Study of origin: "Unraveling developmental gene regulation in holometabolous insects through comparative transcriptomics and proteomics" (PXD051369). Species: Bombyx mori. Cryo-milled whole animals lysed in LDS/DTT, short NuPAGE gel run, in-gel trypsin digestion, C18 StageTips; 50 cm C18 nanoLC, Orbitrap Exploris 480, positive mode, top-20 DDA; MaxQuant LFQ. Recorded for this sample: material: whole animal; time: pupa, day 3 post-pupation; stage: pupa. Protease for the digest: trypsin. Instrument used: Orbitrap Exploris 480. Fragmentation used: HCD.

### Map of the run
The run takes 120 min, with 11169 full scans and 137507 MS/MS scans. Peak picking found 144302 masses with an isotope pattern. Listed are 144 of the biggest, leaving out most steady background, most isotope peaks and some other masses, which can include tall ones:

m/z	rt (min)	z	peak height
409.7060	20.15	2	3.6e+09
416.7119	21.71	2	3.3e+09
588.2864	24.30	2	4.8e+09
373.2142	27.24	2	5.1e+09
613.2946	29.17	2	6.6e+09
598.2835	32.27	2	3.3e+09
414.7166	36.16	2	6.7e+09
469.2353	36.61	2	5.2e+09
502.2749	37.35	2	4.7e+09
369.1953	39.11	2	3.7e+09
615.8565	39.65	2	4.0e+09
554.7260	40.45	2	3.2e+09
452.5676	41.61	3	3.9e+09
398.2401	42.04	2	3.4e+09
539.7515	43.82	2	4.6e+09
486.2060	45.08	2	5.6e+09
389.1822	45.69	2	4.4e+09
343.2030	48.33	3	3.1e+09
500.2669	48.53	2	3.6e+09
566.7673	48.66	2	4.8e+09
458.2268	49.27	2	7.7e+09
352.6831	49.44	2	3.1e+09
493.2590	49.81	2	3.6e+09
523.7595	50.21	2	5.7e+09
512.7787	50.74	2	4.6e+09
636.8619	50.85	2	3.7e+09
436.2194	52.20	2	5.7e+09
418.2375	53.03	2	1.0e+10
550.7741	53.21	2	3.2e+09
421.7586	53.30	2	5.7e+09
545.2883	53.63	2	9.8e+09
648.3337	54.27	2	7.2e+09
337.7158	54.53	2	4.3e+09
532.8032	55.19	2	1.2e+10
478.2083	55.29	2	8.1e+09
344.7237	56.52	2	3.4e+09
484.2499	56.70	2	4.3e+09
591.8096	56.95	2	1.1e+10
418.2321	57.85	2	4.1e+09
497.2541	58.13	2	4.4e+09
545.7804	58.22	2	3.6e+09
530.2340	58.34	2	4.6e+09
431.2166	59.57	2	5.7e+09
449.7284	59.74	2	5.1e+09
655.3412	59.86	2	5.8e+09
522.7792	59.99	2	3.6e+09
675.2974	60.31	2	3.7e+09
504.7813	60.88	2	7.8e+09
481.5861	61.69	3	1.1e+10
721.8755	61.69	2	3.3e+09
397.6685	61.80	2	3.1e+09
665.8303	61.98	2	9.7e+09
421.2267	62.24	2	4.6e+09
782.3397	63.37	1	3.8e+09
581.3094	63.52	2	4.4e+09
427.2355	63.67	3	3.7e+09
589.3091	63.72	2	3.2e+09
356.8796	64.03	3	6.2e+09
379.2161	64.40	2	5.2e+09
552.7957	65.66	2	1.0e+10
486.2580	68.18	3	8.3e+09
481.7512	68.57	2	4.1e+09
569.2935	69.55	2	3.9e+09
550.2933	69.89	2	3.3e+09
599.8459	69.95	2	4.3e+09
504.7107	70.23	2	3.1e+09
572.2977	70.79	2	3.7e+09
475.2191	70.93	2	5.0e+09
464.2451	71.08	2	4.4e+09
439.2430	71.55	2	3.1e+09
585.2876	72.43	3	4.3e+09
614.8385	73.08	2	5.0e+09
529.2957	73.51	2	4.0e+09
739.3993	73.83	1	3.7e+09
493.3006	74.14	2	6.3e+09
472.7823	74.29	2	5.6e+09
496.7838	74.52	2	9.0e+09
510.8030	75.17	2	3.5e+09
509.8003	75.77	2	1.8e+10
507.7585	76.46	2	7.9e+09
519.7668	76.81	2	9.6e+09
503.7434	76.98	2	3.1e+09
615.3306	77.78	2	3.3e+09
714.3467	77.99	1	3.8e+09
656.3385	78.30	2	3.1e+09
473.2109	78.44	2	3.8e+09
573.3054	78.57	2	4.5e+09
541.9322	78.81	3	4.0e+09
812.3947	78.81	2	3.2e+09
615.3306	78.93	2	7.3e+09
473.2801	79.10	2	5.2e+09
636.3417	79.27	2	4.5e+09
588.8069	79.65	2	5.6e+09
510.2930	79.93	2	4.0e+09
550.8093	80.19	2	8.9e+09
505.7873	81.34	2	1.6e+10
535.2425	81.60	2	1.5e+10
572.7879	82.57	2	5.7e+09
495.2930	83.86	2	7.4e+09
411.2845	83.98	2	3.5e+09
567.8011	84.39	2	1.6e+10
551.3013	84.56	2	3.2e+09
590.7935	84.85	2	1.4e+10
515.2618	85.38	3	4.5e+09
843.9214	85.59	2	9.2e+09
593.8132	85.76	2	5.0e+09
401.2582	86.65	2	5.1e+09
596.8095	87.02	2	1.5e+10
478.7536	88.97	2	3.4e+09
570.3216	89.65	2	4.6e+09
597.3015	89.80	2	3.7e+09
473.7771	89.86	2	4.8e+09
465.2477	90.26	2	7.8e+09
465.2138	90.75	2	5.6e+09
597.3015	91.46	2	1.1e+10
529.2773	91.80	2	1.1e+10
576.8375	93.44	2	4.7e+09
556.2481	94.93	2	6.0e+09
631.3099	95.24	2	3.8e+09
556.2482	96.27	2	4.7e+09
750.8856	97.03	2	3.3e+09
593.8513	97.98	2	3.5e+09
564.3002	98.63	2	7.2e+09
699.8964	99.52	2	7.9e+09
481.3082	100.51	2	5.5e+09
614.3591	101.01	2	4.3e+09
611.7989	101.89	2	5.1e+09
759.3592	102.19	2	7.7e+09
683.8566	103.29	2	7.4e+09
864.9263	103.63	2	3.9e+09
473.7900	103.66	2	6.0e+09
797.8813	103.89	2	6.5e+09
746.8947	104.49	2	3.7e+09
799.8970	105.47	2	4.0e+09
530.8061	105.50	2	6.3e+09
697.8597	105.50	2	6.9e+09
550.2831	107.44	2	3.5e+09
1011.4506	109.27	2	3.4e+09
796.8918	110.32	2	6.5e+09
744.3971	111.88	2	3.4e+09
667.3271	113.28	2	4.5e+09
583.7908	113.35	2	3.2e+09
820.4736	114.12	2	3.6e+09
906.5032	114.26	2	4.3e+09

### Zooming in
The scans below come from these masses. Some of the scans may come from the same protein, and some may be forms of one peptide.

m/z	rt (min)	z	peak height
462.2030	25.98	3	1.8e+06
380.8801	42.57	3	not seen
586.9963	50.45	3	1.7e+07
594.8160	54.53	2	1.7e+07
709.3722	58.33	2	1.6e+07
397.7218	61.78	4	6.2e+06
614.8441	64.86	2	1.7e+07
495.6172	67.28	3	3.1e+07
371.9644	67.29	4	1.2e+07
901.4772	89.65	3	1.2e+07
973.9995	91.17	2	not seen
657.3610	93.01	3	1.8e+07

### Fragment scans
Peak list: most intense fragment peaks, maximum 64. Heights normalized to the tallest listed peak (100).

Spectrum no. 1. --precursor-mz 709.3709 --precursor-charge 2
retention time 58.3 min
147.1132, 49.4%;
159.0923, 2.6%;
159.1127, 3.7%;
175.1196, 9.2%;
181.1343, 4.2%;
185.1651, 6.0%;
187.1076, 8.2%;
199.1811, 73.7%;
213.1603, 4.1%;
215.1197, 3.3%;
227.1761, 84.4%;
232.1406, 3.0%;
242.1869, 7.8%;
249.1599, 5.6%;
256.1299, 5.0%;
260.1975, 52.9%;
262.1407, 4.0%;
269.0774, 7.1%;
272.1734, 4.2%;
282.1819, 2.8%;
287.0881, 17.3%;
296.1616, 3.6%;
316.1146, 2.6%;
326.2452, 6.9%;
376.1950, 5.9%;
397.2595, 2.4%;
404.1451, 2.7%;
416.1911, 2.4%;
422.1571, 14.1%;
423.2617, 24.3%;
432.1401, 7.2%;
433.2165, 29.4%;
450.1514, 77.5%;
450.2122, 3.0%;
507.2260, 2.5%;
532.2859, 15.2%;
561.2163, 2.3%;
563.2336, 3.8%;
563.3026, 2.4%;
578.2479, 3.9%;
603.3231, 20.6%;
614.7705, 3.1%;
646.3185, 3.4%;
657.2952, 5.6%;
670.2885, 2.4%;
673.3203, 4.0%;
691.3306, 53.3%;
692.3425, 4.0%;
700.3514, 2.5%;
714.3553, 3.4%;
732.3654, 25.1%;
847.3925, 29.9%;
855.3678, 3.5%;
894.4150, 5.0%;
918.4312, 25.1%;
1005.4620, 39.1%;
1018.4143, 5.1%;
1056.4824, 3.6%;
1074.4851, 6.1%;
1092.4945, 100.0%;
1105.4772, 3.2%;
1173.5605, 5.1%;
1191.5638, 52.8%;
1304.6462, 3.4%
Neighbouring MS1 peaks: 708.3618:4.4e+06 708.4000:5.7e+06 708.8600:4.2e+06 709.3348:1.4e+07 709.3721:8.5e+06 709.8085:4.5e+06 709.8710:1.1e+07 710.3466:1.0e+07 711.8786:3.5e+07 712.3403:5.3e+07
Best hit: LLVSSADEAVGGSGR 0.99
From: Huntingtin-interacting protein 1 (A0A8R2C991)
What each peak is:
- 1092.4945: y12
- 227.1761: b2
- 199.1811: a2
- 1191.5638: y13
- 1005.4620: y11
- 847.3925: y9
- 433.2165: y5
- 918.4312: y10
- 732.3654: y8
- 603.3231: y7
- 532.2859: y6
- 175.1196: y1
- 187.1076: internal-VS
- 326.2452: b3
- 1074.4851: y12-H2O
- 185.1651: internal-LV-CO
- 376.1950: y4
- 1173.5605: y13-H2O
- 213.1603: internal-LV
- 159.1127: internal-VS-CO
- 1304.6462: y14
- 714.3553: y8-H2O
- 232.1406: y2
- 316.1146: internal-ADE
- 416.1911: y5-NH3

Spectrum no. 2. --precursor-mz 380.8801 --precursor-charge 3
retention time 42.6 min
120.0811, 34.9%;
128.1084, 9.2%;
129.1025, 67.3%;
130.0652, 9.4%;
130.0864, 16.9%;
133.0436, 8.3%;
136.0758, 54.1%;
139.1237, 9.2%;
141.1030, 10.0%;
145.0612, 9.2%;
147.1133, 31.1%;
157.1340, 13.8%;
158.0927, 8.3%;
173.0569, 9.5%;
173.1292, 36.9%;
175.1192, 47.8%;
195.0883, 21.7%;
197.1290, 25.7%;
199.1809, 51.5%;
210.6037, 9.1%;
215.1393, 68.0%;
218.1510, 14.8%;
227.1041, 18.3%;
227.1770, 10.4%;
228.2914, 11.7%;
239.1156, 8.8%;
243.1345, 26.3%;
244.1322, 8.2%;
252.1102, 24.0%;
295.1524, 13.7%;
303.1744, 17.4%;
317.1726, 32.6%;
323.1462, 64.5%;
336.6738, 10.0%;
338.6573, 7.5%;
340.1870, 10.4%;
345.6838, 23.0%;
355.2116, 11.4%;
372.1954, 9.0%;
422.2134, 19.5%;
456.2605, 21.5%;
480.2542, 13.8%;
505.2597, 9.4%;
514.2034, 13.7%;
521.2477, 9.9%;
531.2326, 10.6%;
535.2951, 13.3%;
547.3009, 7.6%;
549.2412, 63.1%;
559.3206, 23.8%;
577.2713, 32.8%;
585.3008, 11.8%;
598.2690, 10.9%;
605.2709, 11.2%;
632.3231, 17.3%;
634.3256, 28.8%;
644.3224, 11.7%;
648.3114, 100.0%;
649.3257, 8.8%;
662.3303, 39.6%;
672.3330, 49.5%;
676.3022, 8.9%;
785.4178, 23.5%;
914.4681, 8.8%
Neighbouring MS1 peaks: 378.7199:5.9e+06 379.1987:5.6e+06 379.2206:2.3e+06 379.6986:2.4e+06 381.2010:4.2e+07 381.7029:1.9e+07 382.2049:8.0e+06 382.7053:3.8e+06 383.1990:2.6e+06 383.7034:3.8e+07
Best hit: IIELSETHAK 0.99
From: Huntingtin-interacting protein 1 (A0A8R2C991)
What each peak is:
- 129.1025: y1-H2O
- 199.1809: a2
- 672.3330: y6
- 147.1133: y1
- 785.4178: y7
- 456.2605: y4
- 130.0864: y1-NH3
- 218.1510: y2
- 585.3008: y5
- 355.2116: y3
- 227.1770: b2
- 336.6738: y6²⁺
- 914.4681: y8

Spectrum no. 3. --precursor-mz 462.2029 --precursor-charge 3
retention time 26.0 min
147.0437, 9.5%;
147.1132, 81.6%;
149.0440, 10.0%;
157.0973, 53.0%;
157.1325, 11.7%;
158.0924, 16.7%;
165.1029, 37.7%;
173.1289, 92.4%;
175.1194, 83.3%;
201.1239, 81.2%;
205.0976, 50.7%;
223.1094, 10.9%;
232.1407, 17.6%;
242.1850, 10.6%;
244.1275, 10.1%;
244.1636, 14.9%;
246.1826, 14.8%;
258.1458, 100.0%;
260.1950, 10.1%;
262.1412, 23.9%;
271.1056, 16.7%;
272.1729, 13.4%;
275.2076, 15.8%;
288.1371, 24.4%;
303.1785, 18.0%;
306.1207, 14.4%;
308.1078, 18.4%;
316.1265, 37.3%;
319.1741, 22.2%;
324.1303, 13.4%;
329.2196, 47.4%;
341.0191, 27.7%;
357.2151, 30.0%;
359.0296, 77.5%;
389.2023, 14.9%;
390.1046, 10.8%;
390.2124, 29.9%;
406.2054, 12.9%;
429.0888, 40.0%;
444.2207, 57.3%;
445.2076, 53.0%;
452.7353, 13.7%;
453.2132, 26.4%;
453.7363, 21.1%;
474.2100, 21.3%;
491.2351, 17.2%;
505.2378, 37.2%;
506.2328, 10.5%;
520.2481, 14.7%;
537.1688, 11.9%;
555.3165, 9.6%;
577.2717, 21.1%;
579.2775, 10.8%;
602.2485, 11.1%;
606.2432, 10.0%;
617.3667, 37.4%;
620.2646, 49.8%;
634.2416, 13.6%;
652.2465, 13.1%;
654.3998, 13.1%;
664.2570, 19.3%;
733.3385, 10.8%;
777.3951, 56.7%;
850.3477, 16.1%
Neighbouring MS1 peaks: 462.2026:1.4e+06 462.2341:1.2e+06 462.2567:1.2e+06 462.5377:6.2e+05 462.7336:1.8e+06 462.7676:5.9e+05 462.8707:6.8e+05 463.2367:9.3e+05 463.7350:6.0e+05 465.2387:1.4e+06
Best hit: EGHPAC[+57.0215]LDDSQR 0.99
From: Huntingtin-interacting protein 1 (A0A8R2C991)
What each peak is:
- 175.1194: y1
- 620.2646: y5
- 505.2378: y4
- 390.2124: y3
- 474.2100: b5-H2O
- 303.1785: y2
- 158.0924: y1-NH3
- 306.1207: b3-H2O
- 634.2416: b6-H2O
- 324.1303: b3
- 652.2465: b6
- 602.2485: y5-H2O

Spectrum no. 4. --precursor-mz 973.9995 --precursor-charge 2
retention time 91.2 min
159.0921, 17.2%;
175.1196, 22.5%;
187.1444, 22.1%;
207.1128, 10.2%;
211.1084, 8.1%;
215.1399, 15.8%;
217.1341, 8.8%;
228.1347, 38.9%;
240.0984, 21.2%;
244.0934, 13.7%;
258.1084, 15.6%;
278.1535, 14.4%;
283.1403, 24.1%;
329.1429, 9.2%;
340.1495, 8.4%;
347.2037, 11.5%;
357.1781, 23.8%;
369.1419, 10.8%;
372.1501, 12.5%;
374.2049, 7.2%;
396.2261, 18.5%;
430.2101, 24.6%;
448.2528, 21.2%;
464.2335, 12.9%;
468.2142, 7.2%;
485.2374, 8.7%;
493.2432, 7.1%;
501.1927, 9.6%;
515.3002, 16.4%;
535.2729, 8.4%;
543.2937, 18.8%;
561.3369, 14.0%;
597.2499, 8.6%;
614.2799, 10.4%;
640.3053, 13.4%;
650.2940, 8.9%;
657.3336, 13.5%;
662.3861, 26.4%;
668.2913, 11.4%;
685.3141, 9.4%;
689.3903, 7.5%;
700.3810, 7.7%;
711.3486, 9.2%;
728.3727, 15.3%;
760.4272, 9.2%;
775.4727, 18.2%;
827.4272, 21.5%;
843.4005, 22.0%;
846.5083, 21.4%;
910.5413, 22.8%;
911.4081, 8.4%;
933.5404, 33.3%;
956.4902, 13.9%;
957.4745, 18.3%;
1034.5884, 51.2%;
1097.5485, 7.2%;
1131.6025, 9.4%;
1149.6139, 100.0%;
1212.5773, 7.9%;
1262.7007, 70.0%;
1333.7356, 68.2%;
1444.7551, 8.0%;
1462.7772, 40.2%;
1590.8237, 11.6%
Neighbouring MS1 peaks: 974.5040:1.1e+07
Best hit: LNEQEALDTSALTLTATR 0.90
From: Huntingtin-interacting protein 1 (A0A8R2C991)
What each peak is:
- 1149.6139: y11
- 1262.7007: y12
- 1333.7356: y13
- 1034.5884: y10
- 1462.7772: y14
- 228.1347: b2
- 933.5404: y9
- 662.3861: y6
- 357.1781: b3
- 175.1196: y1
- 187.1444: internal-LT-CO
- 846.5083: y8
- 240.0984: internal-EQ-H2O
- 448.2528: y4
- 775.4727: y7
- 215.1399: internal-LT
- 258.1084: internal-EQ
- 561.3369: y5
- 244.0934: internal-NE
- 372.1501: internal-NEQ
- 347.2037: y3
- 668.2913: b6-NH3
- 614.2799: b5
- 501.1927: internal-NEQE
- 1131.6025: y11-H2O
- 685.3141: b6
- 485.2374: b4
- 597.2499: b5-NH3
- 340.1495: b3-NH3
- 211.1084: b2-NH3
- 468.2142: b4-NH3

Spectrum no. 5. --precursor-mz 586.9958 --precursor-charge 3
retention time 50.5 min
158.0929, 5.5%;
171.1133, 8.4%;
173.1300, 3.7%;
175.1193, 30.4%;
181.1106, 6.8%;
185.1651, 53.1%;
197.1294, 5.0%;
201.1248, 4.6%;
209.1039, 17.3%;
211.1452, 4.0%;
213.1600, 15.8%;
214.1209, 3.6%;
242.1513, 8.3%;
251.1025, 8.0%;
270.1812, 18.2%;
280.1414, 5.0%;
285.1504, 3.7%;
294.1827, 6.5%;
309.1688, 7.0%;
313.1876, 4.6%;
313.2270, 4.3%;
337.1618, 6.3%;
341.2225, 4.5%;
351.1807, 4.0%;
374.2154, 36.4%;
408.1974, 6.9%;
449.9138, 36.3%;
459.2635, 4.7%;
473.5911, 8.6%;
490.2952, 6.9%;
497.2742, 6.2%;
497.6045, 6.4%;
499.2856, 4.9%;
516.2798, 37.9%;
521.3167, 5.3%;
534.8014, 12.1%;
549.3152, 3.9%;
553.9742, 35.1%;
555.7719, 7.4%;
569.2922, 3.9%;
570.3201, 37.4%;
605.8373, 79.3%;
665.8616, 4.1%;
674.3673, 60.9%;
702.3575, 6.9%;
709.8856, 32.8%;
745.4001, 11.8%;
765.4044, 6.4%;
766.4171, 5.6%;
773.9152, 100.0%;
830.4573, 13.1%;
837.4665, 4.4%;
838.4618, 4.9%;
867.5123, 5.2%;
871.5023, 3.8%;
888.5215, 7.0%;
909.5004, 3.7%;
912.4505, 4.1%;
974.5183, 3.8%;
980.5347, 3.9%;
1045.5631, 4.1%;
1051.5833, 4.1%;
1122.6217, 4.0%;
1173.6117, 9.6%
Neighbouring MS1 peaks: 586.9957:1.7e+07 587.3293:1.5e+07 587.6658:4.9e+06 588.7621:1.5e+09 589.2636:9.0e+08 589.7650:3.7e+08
Best hit: VLGAAHAAAAALRPDGAAR 0.99
From: Huntingtin-interacting protein 1 (A0A8R2C991)
What each peak is:
- 773.9152: y17²⁺
- 605.8373: y13²⁺
- 674.3673: y14²⁺
- 185.1651: a2
- 516.2798: y17³⁺
- 570.3201: y12²⁺
- 374.2154: y4
- 553.9742: y18³⁺
- 709.8856: y15²⁺
- 175.1193: y1
- 270.1812: b3
- 209.1039: internal-AH
- 213.1600: b2
- 830.4573: y18²⁺
- 534.8014: y11²⁺
- 745.4001: y16²⁺
- 171.1133: internal-LG
- 242.1513: internal-LGA
- 181.1106: internal-AH-CO
- 497.6045: y16³⁺+i
- 765.4044: y17-NH3²⁺
- 337.1618: internal-GAAH
- 497.2742: y16³⁺
- 158.0929: y1-NH3
- 521.3167: a6
- 280.1414: internal-AAH
- 499.2856: y10²⁺
- 838.4618: y8-NH3
- 313.1876: internal-LGAA
- 341.2225: b4
- 837.4665: y8-H2O
- 351.1807: internal-AAHA
- 549.3152: b6
- 980.5347: y10-NH3
- 909.5004: y9-NH3
- 214.1209: internal-AAA

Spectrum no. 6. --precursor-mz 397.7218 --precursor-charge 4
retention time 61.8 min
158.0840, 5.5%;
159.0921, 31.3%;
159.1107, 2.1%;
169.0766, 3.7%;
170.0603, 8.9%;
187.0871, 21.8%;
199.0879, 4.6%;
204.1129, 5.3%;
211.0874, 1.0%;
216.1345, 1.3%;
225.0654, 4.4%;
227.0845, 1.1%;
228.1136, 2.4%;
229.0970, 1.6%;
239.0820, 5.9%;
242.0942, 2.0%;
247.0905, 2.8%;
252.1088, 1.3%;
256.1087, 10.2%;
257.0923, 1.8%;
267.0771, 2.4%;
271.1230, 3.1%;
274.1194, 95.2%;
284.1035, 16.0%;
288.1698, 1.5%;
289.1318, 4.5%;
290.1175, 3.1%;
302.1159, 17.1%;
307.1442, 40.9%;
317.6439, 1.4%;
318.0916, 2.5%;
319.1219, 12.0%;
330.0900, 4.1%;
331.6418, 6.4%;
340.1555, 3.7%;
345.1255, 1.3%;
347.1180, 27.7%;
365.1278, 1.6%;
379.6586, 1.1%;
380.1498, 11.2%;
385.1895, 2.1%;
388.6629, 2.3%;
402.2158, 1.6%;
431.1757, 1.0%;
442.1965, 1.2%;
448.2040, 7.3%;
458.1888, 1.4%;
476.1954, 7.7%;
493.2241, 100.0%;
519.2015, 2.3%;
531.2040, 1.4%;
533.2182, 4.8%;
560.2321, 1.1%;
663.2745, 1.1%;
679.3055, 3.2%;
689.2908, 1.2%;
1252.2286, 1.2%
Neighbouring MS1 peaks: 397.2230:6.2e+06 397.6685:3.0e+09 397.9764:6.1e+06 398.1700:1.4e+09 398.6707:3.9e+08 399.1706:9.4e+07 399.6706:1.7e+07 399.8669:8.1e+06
Best hit: unassigned

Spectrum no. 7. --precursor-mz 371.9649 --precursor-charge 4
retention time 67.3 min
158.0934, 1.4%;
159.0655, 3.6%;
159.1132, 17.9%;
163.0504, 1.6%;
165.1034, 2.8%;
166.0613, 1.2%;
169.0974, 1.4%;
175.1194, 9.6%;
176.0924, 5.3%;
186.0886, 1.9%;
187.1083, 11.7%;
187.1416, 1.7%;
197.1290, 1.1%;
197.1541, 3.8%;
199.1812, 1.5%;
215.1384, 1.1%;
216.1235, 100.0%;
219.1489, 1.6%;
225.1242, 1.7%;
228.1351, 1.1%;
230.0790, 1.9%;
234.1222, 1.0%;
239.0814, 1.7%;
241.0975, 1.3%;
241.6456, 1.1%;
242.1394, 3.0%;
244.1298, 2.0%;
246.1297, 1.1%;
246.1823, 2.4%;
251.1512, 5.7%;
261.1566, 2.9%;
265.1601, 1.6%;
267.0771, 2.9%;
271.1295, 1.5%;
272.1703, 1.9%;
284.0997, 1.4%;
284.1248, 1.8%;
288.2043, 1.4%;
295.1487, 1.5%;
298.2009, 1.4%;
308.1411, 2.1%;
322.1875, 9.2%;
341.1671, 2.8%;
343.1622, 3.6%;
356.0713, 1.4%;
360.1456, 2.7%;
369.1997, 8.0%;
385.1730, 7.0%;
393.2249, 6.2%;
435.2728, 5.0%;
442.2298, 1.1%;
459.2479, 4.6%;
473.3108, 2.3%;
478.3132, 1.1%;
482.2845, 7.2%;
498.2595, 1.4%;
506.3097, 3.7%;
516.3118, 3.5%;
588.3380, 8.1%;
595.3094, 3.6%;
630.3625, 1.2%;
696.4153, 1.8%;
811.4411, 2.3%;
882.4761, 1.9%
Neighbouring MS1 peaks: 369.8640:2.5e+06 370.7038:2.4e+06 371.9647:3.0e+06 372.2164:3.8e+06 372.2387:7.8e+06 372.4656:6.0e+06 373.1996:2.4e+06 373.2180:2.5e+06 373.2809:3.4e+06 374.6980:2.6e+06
Best hit: LHAALPADTLLGHR 0.99
From: Huntingtin-interacting protein 1 (A0A8R2C991)
What each peak is:
- 175.1194: y1
- 322.1875: b3
- 369.1997: y3
- 482.2845: y4
- 393.2249: b4
- 251.1512: b2
- 506.3097: b5
- 811.4411: y7
- 882.4761: y8
- 696.4153: y6
- 295.1487: y2-NH3
- 158.0934: y1-NH3
- 478.3132: a5
- 241.6456: y4²⁺

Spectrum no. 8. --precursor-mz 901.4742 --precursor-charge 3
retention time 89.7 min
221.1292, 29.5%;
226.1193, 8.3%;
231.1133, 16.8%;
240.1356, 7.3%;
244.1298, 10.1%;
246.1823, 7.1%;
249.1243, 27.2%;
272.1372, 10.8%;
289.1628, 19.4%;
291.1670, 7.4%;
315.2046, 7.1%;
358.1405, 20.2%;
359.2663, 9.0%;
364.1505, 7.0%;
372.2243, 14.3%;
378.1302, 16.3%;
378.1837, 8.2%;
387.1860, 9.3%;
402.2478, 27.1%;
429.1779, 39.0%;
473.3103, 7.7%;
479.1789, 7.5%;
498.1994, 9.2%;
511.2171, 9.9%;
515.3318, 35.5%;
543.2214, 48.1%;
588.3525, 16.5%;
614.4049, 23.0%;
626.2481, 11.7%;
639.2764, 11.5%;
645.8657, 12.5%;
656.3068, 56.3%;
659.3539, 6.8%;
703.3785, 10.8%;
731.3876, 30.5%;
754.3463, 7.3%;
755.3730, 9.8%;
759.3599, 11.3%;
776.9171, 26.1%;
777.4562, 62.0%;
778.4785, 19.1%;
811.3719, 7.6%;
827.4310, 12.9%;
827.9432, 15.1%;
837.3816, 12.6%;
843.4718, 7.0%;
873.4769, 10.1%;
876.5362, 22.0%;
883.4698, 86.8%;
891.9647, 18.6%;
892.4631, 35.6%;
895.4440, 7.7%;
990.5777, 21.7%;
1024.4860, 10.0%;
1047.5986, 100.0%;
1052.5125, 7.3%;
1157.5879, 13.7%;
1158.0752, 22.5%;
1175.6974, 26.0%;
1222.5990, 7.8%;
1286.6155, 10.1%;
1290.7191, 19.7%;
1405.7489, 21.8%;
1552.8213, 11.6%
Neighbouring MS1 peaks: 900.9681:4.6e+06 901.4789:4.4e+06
Best hit: unidentified

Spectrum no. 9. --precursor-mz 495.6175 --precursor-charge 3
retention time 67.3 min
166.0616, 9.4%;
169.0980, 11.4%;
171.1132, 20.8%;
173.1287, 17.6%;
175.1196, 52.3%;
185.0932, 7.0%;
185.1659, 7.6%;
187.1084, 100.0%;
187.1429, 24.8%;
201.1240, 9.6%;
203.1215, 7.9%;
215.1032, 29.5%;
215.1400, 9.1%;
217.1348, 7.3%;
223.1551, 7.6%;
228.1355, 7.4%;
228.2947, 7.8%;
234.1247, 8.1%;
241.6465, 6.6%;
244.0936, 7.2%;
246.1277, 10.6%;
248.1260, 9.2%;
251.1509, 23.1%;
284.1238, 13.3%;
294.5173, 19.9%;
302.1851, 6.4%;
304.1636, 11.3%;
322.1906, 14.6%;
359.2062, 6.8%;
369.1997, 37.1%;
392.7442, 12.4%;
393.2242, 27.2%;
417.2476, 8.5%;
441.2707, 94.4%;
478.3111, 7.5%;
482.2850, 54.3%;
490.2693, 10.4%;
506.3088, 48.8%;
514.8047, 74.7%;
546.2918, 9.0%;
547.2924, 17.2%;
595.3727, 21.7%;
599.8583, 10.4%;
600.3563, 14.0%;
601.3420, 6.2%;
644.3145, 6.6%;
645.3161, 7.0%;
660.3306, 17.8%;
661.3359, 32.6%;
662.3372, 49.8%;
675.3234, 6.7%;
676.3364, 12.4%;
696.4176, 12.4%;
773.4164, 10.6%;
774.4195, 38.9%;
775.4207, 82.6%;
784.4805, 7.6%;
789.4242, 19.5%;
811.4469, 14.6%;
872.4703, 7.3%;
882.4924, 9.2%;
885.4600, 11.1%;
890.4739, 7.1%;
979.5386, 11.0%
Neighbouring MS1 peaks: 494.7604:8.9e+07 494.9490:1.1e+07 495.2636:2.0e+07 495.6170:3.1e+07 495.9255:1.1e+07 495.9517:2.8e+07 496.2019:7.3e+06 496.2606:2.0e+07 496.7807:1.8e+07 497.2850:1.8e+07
Same neutral mass as scan 7, in a different charge state and at about the same time. Shared peaks include scan 7's b5, y1, y3, y4, y4²⁺, y6, y7 and y8.
Best hit: LHAALPADTLLGHR 0.99
From: Huntingtin-interacting protein 1 (A0A8R2C991)
What each peak is:
- 482.2850: y4
- 175.1196: y1
- 506.3088: b5
- 369.1997: y3
- 393.2242: b4
- 251.1509: b2
- 595.3727: y5
- 789.4242: b8
- 322.1906: b3
- 811.4469: y7
- 284.1238: internal-PAD
- 696.4176: y6
- 979.5386: y9
- 490.2693: y9²⁺
- 882.4924: y8
- 223.1551: a2
- 872.4703: b9-H2O
- 890.4739: b9
- 241.6465: y4²⁺
- 302.1851: b6²⁺

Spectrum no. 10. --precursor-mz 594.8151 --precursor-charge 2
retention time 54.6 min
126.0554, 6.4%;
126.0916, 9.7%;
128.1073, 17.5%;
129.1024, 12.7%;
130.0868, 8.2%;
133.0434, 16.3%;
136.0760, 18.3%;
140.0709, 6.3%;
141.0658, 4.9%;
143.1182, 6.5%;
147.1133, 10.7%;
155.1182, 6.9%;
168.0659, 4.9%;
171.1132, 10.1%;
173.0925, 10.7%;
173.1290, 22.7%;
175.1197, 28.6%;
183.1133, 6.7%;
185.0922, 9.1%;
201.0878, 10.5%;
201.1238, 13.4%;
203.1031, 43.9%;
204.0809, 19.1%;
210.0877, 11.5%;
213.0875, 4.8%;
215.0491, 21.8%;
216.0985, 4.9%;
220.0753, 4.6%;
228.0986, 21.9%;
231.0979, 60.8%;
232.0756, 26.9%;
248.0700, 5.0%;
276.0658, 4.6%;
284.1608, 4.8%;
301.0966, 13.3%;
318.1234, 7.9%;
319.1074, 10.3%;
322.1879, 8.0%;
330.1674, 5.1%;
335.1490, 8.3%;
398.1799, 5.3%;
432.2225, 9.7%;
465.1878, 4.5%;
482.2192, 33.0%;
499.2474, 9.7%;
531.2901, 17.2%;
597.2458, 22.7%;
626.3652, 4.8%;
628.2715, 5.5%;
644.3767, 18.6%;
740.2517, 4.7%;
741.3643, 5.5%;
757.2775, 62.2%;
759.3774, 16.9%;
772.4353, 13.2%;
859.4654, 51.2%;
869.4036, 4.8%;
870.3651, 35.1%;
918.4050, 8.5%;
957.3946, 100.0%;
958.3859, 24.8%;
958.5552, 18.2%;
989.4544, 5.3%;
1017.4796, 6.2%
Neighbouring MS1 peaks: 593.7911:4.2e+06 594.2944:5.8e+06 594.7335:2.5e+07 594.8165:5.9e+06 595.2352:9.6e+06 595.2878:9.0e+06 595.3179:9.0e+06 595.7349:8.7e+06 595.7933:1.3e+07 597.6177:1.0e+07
Best hit: TEVSQLVQER 0.99
From: Huntingtin-interacting protein 1 (A0A8R2C991)
What each peak is:
- 231.0979: b2
- 859.4654: y7
- 203.1031: a2
- 175.1197: y1
- 644.3767: y5
- 531.2901: y4
- 772.4353: y6
- 432.2225: y3
- 330.1674: b3
- 626.3652: y5-H2O
- 213.0875: b2-H2O
Probably mixed in: AC[+57.0215]SLC[+57.0215]DFC[+57.0215]R (2+), giving b2 232.0756, b3 319.1074, y2 335.1490, y3 482.2192, y4 597.2458, y5 757.2775, y6 870.3651, y7 957.3946

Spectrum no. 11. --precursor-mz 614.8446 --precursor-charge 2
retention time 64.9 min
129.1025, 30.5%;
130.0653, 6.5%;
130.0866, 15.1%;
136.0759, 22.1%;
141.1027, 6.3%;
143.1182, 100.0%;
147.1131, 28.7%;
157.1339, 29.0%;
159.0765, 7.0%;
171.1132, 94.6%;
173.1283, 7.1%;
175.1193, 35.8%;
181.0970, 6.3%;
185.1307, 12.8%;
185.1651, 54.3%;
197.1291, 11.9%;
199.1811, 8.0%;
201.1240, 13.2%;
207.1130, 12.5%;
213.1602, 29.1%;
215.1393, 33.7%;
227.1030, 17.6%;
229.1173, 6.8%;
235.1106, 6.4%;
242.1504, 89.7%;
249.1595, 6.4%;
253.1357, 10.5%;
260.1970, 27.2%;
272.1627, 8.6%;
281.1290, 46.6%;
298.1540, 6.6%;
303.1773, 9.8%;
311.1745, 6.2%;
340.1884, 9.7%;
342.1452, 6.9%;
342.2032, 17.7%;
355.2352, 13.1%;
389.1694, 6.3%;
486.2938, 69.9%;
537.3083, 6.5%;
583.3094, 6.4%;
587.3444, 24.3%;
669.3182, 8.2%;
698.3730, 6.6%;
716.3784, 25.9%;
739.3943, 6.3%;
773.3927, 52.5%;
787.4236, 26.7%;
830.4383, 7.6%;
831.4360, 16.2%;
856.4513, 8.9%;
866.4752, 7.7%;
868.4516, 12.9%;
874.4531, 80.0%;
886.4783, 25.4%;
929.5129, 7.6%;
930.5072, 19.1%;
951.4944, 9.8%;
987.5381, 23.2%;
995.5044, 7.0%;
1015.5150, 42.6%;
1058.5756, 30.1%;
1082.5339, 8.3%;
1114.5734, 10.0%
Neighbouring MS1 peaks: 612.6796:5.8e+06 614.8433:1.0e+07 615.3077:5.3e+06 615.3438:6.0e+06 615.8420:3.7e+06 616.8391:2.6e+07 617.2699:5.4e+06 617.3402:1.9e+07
Best hit: AVALSAETPEIK 0.99
From: Huntingtin-interacting protein 1 (A0A8R2C991)
What each peak is:
- 143.1182: a2
- 171.1132: b2
- 242.1504: b3
- 874.4531: y8
- 486.2938: y4
- 129.1025: y1-H2O
- 1058.5756: y10
- 157.1339: internal-AL-CO
- 147.1131: y1
- 260.1970: y2
- 787.4236: y7
- 716.3784: y6
- 587.3444: y5
- 987.5381: y9
- 227.1030: internal-PE
- 130.0866: y1-NH3
- 201.1240: internal-LS
- 355.2352: b4
- 185.1307: internal-AL
- 340.1884: internal-PEI
- 856.4513: y8-H2O
- 272.1627: internal-ALS
- 173.1283: internal-LS-CO
- 159.0765: internal-SA
- 698.3730: y6-H2O
- 389.1694: internal-SAET

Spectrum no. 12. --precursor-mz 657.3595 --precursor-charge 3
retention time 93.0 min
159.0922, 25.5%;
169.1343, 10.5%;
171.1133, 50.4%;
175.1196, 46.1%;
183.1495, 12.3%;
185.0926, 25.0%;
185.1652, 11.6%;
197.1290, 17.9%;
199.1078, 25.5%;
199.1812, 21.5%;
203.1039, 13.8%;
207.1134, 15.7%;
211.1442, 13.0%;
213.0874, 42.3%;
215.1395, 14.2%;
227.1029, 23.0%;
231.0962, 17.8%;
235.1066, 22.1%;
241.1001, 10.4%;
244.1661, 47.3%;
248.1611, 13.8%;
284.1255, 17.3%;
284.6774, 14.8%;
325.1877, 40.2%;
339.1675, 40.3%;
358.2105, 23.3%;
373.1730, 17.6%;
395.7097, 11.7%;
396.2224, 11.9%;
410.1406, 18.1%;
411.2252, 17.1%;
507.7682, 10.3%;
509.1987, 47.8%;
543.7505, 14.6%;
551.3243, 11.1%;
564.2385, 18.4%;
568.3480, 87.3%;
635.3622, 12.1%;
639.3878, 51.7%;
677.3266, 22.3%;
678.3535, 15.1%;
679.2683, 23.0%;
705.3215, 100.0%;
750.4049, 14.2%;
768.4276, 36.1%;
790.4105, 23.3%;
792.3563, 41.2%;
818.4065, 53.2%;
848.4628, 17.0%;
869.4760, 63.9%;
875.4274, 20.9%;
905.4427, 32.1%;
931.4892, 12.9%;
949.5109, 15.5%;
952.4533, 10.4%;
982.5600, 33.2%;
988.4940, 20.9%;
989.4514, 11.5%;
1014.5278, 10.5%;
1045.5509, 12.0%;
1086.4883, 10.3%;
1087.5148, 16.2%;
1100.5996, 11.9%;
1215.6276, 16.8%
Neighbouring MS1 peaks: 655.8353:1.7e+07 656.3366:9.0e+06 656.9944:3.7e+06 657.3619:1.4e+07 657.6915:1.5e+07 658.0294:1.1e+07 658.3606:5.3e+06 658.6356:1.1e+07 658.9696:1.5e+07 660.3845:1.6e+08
Best hit: no peptide assigned

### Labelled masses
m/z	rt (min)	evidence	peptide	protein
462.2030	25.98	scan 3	EGHPAC[+57.0215]LDDSQR	Huntingtin-interacting protein 1 (A0A8R2C991)
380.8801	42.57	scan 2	IIELSETHAK	Huntingtin-interacting protein 1 (A0A8R2C991)
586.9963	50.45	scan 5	VLGAAHAAAAALRPDGAAR	Huntingtin-interacting protein 1 (A0A8R2C991)
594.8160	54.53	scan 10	TEVSQLVQER	Huntingtin-interacting protein 1 (A0A8R2C991)
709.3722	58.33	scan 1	LLVSSADEAVGGSGR	Huntingtin-interacting protein 1 (A0A8R2C991)
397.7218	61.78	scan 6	unassigned	-
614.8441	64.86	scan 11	AVALSAETPEIK	Huntingtin-interacting protein 1 (A0A8R2C991)
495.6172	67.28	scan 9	LHAALPADTLLGHR	Huntingtin-interacting protein 1 (A0A8R2C991)
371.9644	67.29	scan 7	LHAALPADTLLGHR	Huntingtin-interacting protein 1 (A0A8R2C991)
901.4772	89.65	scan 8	unassigned	-
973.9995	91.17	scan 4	LNEQEALDTSALTLTATR	Huntingtin-interacting protein 1 (A0A8R2C991)
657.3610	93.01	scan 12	unassigned	-

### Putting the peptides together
- Scans 1, 2, 3, 4, 5, 7, 9, 10 and 11: 8 peptides of Huntingtin-interacting protein 1 (A0A8R2C991). These scans cover residues 93-104, 234-247, 366-375, 407-418, 613-622, 1257-1275, 1375-1389 and 1450-1467 of its 1515 residues.